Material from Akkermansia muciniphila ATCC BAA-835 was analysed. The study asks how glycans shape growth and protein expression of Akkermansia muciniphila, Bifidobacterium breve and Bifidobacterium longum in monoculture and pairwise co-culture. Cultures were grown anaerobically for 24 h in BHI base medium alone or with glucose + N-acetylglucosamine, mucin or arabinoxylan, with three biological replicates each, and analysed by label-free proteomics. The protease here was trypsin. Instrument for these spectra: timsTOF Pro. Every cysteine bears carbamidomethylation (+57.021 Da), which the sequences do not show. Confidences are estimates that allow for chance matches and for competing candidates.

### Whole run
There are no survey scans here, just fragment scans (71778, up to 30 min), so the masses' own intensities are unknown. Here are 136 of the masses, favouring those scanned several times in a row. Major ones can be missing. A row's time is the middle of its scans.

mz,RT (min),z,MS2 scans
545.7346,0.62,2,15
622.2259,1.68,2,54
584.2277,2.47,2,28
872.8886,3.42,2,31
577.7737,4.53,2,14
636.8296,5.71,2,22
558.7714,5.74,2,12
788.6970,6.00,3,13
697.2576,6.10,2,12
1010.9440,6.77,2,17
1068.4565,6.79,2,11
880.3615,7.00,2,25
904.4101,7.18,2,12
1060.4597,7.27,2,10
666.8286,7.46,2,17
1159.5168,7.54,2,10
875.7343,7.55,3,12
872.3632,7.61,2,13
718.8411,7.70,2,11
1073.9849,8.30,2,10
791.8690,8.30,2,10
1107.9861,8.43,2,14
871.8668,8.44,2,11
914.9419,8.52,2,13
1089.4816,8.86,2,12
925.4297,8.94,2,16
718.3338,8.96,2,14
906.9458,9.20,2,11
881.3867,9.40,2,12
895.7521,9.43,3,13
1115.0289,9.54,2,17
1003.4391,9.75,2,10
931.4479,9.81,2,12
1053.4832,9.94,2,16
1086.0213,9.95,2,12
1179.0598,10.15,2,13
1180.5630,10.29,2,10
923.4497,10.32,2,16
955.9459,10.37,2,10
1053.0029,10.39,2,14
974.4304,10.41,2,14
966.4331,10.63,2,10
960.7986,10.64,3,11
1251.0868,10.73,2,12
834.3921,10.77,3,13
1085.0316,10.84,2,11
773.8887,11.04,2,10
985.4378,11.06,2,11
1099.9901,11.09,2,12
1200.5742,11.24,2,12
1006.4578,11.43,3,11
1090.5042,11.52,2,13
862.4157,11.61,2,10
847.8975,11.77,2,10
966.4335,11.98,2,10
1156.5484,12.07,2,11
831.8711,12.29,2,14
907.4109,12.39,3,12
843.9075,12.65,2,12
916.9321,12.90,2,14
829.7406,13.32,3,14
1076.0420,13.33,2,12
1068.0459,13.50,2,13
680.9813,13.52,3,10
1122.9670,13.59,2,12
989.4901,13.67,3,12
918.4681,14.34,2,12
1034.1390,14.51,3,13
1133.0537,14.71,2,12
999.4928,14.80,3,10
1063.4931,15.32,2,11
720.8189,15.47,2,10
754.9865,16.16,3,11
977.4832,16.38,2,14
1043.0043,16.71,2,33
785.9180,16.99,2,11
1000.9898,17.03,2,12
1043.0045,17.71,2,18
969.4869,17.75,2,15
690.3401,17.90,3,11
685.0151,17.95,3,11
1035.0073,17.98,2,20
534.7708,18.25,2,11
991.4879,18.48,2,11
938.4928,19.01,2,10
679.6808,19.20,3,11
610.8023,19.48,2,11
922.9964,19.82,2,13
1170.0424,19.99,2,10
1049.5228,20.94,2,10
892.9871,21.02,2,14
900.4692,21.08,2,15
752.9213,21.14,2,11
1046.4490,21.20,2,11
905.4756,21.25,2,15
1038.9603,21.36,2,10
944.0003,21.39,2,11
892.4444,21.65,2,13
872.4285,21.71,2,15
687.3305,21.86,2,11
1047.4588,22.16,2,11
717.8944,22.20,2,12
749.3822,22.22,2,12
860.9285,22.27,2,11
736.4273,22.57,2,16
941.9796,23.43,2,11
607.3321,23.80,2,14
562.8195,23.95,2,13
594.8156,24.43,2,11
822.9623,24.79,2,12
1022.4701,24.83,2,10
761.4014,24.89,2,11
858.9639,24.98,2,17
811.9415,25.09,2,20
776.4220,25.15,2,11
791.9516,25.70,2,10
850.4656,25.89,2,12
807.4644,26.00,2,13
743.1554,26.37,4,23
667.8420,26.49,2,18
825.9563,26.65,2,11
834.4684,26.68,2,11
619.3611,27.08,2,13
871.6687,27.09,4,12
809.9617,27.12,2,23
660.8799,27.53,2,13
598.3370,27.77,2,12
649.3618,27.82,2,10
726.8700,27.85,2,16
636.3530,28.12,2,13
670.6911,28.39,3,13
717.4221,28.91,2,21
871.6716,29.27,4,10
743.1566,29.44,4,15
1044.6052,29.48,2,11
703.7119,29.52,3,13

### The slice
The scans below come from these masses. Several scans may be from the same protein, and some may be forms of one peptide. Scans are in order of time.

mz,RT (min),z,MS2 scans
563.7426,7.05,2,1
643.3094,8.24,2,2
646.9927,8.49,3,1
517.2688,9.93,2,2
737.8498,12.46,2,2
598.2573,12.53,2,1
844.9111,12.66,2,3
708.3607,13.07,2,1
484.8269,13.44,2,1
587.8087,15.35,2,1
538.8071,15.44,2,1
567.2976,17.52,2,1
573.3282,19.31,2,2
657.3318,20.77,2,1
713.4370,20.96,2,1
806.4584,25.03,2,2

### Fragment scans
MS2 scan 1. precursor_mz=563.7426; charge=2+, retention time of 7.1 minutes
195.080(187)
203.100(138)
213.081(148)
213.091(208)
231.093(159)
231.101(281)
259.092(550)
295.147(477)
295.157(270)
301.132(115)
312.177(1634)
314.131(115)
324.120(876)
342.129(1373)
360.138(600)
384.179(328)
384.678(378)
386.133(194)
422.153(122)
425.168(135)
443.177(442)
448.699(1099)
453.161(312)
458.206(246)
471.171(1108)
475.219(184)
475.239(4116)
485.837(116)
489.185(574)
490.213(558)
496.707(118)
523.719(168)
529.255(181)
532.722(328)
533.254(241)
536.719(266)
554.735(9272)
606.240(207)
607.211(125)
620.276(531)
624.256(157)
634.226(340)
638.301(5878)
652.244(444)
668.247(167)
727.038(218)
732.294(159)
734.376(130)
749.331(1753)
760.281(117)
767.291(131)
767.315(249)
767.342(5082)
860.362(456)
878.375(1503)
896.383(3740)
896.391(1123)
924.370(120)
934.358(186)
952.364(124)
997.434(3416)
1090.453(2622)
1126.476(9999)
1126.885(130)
Putative IDs: {"ETEEYYHR": "very high, 99%"}
Peaks accounted for: y2 at 312.177 | y3 at 475.239 | y4 at 638.301 | y5 at 767.342 | y5^2 at 384.179 | y6 at 896.391 | y6^2 at 448.699 | y7 at 997.434 | b2 at 231.101 | b3 at 360.138 | b4 at 489.185 | b5 at 652.244 | b7 at 952.364 | y2-NH3 at 295.147 | y3-NH3 at 458.206 | y5-H2O at 749.331 | y6-H2O at 878.375 | y7-H2O^2 at 490.213 | b2-H2O at 213.091 | b3-H2O at 342.129 | b4-H2O at 471.171 | b5-H2O at 634.226 | b7-H2O at 934.358 | a2 at 203.100 | a7 at 924.370 | parent-H2O^2 at 554.735 | parent at 1126.476 | internal-EE at 259.092 | internal-EEY at 422.153

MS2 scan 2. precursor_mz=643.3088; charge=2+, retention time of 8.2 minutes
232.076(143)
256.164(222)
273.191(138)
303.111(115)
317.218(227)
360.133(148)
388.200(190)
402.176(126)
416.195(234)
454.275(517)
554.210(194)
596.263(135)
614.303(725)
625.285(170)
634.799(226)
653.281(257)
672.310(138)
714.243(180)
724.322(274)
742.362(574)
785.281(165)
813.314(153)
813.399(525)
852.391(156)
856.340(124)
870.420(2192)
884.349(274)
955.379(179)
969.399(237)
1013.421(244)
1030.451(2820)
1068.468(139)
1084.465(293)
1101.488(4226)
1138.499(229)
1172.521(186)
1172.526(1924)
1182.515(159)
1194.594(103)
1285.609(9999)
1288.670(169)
Putative IDs: unknown

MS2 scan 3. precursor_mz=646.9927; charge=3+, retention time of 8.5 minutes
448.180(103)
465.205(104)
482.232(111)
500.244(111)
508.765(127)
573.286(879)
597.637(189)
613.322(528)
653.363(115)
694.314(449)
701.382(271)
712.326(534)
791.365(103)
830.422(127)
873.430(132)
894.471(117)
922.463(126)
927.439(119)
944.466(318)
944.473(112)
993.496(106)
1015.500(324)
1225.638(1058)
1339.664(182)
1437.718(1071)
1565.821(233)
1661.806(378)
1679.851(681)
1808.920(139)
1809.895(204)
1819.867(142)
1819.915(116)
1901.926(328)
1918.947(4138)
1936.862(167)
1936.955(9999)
Putative IDs: no reliable match
Seems to contain ions of: EQNKPDPLANEKPAEEK (3+, m/z 646.32): b4 at 500.244 | y5 at 573.286 | y6 at 701.382 | b6 at 712.326 | y7 at 830.422 | b8 at 922.463 | y8 at 944.466 | b9 at 993.496 | y9 at 1015.500 | y11 at 1225.638 | y13 at 1437.718 | y14 at 1565.821 | b15 at 1661.806 | y15 at 1679.851

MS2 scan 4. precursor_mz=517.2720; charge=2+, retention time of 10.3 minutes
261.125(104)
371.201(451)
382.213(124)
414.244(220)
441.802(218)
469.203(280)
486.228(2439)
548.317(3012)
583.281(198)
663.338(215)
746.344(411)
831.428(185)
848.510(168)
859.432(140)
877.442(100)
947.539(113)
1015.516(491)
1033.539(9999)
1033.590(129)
Putative IDs: {"RVDDPYLR": "very high, 99%"}
Peaks accounted for: y4 at 548.317 | y5 at 663.338 | y7 at 877.442 | b3 at 371.201 | b4 at 486.228 | b5 at 583.281 | b6 at 746.344 | b7 at 859.432 | b4-NH3 at 469.203 | a7 at 831.428 | parent at 1033.539

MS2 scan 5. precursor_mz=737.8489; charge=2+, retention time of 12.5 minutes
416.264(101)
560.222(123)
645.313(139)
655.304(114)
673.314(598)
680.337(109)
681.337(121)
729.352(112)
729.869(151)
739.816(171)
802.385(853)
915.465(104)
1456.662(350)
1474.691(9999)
Putative IDs: {"DSGGDKLPCEQLR": "high, 90%"}
Peaks accounted for: y3 at 416.264 | y6 at 802.385 | y7 at 915.465 | y12^2 at 680.337 | b6 at 560.222 | b7 at 673.314 | b7-H2O at 655.304 | parent at 1474.691

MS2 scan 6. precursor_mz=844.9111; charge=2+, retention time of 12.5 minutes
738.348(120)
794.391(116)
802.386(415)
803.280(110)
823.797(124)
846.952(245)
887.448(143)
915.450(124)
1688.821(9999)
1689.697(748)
Putative IDs: {"TLDSGGDKLPCEQLR": "low, 60%"}
Peaks accounted for: y6 at 802.386 | y14^2 at 794.391 | b9 at 887.448 | parent at 1688.821

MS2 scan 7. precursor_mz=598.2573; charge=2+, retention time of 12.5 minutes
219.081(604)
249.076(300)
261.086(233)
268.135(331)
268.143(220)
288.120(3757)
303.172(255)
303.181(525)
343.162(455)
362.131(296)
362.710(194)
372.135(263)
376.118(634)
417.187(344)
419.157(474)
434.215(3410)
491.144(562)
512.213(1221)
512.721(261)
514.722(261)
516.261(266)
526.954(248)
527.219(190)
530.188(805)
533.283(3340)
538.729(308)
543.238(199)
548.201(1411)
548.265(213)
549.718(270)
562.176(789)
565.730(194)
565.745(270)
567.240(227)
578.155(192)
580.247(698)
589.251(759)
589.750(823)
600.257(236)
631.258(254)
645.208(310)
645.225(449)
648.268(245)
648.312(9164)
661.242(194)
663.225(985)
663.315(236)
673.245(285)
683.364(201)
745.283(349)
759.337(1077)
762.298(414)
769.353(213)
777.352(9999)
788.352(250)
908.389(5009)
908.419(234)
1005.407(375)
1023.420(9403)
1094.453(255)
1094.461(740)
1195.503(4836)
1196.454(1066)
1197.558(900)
Putative IDs: {"TADMEDVMQR": "very high, 99%"}
Peaks accounted for: y2 at 303.181 | y3 at 434.215 | y4 at 533.283 | y5 at 648.312 | y6 at 777.352 | y7 at 908.389 | y8 at 1023.420 | y8^2 at 512.213 | y9 at 1094.461 | b3 at 288.120 | b4 at 419.157 | b5 at 548.201 | b6 at 663.225 | b7 at 762.298 | y3-NH3 at 417.187 | y4-NH3 at 516.261 | y6-H2O at 759.337 | y8-H2O at 1005.407 | y9-H2O^2 at 538.729 | b5-H2O at 530.188 | b6-H2O at 645.225 | parent-H2O^2 at 589.251 | parent-NH3^2 at 589.750 | parent at 1195.503 | internal-DME at 376.118 | internal-DMED at 491.144

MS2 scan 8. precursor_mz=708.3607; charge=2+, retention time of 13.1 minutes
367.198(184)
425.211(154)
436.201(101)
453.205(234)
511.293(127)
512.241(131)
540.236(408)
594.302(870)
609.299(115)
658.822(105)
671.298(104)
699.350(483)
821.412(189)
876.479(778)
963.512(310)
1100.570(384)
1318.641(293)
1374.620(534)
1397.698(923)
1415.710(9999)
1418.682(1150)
Putative IDs: {"VESHSPAILDGYK": "very high, 99%"}
Peaks accounted for: y3 at 367.198 | y8 at 876.479 | y9 at 963.512 | y10 at 1100.570 | y11^2 at 594.302 | y12^2 at 658.822 | b4 at 453.205 | b5 at 540.236 | b8 at 821.412 | a4 at 425.211 | a5 at 512.241 | parent-H2O^2 at 699.350 | parent at 1415.710

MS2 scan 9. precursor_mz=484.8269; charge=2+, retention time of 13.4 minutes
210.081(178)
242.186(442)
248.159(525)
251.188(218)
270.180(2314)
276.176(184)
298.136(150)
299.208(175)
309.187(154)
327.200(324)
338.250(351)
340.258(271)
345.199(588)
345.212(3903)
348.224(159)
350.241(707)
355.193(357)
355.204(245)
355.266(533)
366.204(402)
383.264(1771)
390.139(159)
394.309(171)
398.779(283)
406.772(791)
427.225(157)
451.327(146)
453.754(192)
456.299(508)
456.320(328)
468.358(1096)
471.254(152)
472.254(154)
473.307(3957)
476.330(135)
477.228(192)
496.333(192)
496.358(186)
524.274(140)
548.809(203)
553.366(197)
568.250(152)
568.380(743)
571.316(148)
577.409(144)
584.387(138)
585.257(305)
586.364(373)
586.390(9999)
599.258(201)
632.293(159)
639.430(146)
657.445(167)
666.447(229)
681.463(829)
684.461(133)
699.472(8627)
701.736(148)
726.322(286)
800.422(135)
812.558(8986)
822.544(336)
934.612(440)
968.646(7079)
Putative IDs: {"GVLILKPTK": "very high, 99%"}
Peaks accounted for: y2 at 248.159 | y3 at 345.212 | y4 at 473.307 | y5 at 586.390 | y6 at 699.472 | y6^2 at 350.241 | y7 at 812.558 | y8^2 at 456.320 | b3 at 270.180 | b4 at 383.264 | b8 at 822.544 | y3-H2O at 327.200 | y5-H2O at 568.380 | y6-H2O at 681.463 | a3 at 242.186 | parent at 968.646 | internal-LIL at 340.258

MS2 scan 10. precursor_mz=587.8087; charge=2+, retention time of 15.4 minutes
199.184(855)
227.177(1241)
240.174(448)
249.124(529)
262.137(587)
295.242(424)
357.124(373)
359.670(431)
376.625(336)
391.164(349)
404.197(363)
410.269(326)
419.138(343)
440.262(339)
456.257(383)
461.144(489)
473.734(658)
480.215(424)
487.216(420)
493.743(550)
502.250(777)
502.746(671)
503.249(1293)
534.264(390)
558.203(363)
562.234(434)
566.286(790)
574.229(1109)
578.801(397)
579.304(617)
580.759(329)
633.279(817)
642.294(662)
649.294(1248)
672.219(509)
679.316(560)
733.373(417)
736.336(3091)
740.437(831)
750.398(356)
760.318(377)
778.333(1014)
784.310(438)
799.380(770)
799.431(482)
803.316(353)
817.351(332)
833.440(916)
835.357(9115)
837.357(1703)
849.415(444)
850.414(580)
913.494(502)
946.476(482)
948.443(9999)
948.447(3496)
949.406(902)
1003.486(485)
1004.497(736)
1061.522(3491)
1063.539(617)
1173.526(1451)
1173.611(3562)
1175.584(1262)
Putative IDs: no reliable match

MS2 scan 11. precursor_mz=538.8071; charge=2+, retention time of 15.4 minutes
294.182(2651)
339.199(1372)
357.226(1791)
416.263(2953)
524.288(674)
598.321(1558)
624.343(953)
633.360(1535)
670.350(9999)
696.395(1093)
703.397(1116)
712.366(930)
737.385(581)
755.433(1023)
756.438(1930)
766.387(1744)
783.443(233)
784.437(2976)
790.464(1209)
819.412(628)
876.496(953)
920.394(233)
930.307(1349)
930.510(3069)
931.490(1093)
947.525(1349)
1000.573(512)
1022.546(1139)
Putative IDs: {"SLSRPELFK": "very high, 98%"}
Peaks accounted for: y2 at 294.182 | y5 at 633.360 | y7 at 876.496 | b6 at 670.350 | b7 at 783.443 | b8 at 930.510 | b5-NH3 at 524.288 | internal-LSR at 357.226

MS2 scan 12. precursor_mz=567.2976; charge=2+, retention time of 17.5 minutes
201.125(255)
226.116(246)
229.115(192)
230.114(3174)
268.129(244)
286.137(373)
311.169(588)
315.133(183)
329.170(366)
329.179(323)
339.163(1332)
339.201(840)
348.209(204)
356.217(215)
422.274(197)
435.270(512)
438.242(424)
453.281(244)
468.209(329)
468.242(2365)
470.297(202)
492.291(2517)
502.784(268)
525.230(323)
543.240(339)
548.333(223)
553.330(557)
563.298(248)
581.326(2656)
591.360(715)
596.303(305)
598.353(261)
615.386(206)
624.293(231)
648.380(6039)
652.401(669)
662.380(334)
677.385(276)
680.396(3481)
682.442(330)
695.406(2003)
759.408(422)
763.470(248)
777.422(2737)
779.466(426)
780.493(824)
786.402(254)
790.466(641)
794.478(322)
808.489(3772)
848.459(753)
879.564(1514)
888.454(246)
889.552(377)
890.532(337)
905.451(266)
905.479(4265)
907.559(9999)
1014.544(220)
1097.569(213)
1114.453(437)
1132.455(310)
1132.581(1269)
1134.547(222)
Putative IDs: {"EVGAEGVGLFR": "very high, 99%"}
Peaks accounted for: y3 at 435.270 | y4 at 492.291 | y5 at 591.360 | y6 at 648.380 | y7 at 777.422 | y8 at 848.459 | y9 at 905.479 | b2 at 229.115 | b3 at 286.137 | b6 at 543.240 | y7-H2O at 759.408 | y9-NH3 at 888.454 | b3-H2O at 268.129 | b4-H2O at 339.163 | b5-H2O at 468.209 | b6-H2O at 525.230 | b7-H2O at 624.293 | a2 at 201.125

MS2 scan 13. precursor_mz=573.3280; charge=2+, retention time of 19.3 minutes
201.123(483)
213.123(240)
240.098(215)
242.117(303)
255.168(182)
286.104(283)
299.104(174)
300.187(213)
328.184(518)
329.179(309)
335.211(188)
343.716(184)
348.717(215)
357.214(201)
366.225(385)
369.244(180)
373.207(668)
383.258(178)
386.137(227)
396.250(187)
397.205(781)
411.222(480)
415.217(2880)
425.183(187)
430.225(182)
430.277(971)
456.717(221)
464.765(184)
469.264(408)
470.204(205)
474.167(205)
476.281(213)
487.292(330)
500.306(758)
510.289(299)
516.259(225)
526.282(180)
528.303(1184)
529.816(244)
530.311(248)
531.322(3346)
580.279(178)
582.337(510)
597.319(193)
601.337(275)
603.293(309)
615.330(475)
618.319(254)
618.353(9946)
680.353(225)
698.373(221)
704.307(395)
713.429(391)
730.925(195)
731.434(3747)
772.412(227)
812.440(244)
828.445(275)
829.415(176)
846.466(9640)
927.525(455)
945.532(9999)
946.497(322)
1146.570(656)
Putative IDs: {"SIVDLSTALAR": "very high, 99%"}
Peaks accounted for: y4 at 430.277 | y5 at 531.322 | y6 at 618.353 | y7 at 731.434 | y7^2 at 366.225 | y8 at 846.466 | y9 at 945.532 | y10^2 at 529.816 | b2 at 201.123 | b3 at 300.187 | b4 at 415.217 | b5 at 528.303 | b6 at 615.330 | y6-NH3 at 601.337 | y7-H2O at 713.429 | y7-H2O^2 at 357.214 | y8-H2O at 828.445 | y9-H2O at 927.525 | y9-NH3^2 at 464.765 | b4-H2O at 397.205 | b5-H2O at 510.289 | b6-H2O at 597.319 | b7-H2O at 698.373 | a5 at 500.306 | internal-IVD at 328.184 | internal-LSTA at 373.207

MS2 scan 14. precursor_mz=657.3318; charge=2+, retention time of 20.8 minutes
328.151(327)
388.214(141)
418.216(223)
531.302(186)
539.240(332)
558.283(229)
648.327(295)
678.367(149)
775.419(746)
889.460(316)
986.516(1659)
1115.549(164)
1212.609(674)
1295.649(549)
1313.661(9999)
Putative IDs: {"TPEPNPFLGWR": "very high, 99%"}
Peaks accounted for: y3 at 418.216 | y4 at 531.302 | y5 at 678.367 | y6 at 775.419 | y6^2 at 388.214 | y7 at 889.460 | y8 at 986.516 | y9 at 1115.549 | y9^2 at 558.283 | y10 at 1212.609 | b3 at 328.151 | b5 at 539.240 | parent-H2O^2 at 648.327 | parent at 1313.661

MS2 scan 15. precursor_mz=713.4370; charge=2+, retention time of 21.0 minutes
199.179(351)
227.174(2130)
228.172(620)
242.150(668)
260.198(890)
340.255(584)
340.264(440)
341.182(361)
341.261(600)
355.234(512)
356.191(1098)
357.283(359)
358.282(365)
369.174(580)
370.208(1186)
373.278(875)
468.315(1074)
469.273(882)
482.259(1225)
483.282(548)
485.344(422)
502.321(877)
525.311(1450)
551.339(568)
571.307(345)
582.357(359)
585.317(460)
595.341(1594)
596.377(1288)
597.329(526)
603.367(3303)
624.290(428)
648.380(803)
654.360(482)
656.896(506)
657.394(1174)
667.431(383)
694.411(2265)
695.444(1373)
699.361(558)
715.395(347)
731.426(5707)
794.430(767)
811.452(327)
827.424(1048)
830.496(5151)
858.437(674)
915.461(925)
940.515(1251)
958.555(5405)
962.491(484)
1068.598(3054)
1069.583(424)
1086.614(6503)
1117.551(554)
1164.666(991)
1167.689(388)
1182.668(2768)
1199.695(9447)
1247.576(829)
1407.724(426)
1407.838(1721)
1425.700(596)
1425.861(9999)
Putative IDs: {"IILQQVQTELLK": "very high, 99%"}
Peaks accounted for: y2 at 260.198 | y3 at 373.278 | y4 at 502.321 | y5 at 603.367 | y6 at 731.426 | y7 at 830.496 | y8 at 958.555 | y9 at 1086.614 | y10 at 1199.695 | y11^2 at 656.896 | b2 at 227.174 | b3 at 340.264 | b4 at 468.315 | b5 at 596.377 | b6 at 695.444 | y9-H2O at 1068.598 | y9-NH3 at 1069.583 | y10-NH3 at 1182.668 | y11-NH3^2 at 648.380 | a2 at 199.179 | parent at 1425.861 | internal-LQ at 242.150 | internal-ILQ at 355.234 | internal-QQV at 356.191 | internal-LQQ at 370.208 | internal-LQQV at 469.273
Apparently also in the isolation window: AQPGDVILVMSNGGFEGIHAK (3+, m/z 714.03): y5 at 525.311 | y6 at 654.360 | y9 at 915.461 | y12 at 1247.576

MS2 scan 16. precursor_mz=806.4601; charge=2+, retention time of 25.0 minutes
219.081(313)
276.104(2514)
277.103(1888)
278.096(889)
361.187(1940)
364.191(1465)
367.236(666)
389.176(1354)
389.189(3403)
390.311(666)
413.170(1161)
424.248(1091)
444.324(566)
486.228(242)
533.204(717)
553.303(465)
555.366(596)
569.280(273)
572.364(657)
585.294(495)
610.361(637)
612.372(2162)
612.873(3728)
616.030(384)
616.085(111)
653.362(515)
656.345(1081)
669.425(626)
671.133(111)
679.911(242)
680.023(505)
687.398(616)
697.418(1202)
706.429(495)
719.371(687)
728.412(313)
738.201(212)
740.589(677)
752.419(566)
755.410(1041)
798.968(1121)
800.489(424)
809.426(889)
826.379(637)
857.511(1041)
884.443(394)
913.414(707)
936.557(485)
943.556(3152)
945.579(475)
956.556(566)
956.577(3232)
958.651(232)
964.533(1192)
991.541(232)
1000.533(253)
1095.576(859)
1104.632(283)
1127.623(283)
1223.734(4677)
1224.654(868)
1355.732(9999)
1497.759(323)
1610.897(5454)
Putative IDs: {"SMGIPAVVGLDQALLK": "very high, 99%"}
Peaks accounted for: y4 at 444.324 | y6 at 687.398 | y7 at 800.489 | y8 at 857.511 | y9 at 956.577 | y12 at 1223.734 | y12^2 at 612.372 | y14^2 at 697.418 | b2 at 219.081 | b3 at 276.104 | b4 at 389.189 | b7 at 656.345 | b8 at 755.410 | internal-PAVV at 367.236

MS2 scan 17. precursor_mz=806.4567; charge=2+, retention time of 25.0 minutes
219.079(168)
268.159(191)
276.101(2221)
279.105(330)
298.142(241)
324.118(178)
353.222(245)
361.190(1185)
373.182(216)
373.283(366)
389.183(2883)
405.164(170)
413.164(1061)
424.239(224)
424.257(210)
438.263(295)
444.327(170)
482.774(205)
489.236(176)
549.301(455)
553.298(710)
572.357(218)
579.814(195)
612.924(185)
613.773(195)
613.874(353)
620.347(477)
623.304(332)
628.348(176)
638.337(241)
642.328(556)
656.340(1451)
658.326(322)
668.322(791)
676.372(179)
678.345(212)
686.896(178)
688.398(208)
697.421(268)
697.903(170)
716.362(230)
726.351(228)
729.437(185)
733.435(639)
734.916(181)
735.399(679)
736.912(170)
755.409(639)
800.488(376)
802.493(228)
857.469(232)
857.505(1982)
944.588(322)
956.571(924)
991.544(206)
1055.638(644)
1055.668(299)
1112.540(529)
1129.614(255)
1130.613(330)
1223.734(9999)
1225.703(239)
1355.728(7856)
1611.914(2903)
The same precursor as scan 16 and at about the same time. Recurring here: that scan's b4, b7, b8, y7, y8, y9, y12 and y14^2.
Putative IDs: {"SMGIPAVVGLDQALLK": "very high, 99%"}
Peaks accounted for: y3 at 373.283 | y7 at 800.488 | y8 at 857.505 | y9 at 956.571 | y10 at 1055.638 | y12 at 1223.734 | y14^2 at 697.421 | b2 at 219.079 | b3 at 276.101 | b4 at 389.183 | b7 at 656.340 | b8 at 755.409 | b7-H2O at 638.337 | a4 at 361.190 | a7 at 628.348 | parent at 1611.914
Apparently also in the isolation window: AALPEADPLIANFIR (2+, m/z 805.95): b6 at 553.298 | y5 at 620.347 | b7 at 668.322 | y6 at 733.435 | b10 at 991.544 | y12 at 1355.728

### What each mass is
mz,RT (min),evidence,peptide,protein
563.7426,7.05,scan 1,ETEEYYHR,Phosphoenolpyruvate-protein phosphotransferase (B2UML8)
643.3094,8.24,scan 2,unlabelled,-
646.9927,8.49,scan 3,unlabelled,-
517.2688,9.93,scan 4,RVDDPYLR,Phosphoenolpyruvate-protein phosphotransferase (B2UML8)
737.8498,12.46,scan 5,DSGGDKLPCEQLR,Phosphoenolpyruvate-protein phosphotransferase (B2UML8)
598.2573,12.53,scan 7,TADMEDVMQR,Phosphoenolpyruvate-protein phosphotransferase (B2UML8)
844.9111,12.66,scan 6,TLDSGGDKLPCEQLR (uncertain),"Phosphoenolpyruvate-protein phosphotransferase (B2UML8), if the peptide is right"
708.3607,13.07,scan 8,VESHSPAILDGYK,Phosphoenolpyruvate-protein phosphotransferase (B2UML8)
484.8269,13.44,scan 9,GVLILKPTK,Phosphoenolpyruvate-protein phosphotransferase (B2UML8)
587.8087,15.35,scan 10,unlabelled,-
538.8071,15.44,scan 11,SLSRPELFK,Phosphoenolpyruvate-protein phosphotransferase (B2UML8)
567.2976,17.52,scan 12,EVGAEGVGLFR,Phosphoenolpyruvate-protein phosphotransferase (B2UML8)
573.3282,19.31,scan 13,SIVDLSTALAR,Phosphoenolpyruvate-protein phosphotransferase (B2UML8)
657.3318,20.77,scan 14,TPEPNPFLGWR,Phosphoenolpyruvate-protein phosphotransferase (B2UML8)
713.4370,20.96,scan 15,IILQQVQTELLK,Phosphoenolpyruvate-protein phosphotransferase (B2UML8)
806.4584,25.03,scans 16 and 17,SMGIPAVVGLDQALLK,Phosphoenolpyruvate-protein phosphotransferase (B2UML8)

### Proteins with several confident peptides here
- Scans 1, 4, 5, 7, 8, 9, 11, 12, 13, 14, 15, 16 and 17: 12 peptides of Phosphoenolpyruvate-protein phosphotransferase (Amuc_1756, B2UML8). These scans cover residues 95-106, 128-135, 138-147, 208-253, 298-308, 348-371, 376-384 and 574-584 of its 592 residues. Scan 6 may belong here too.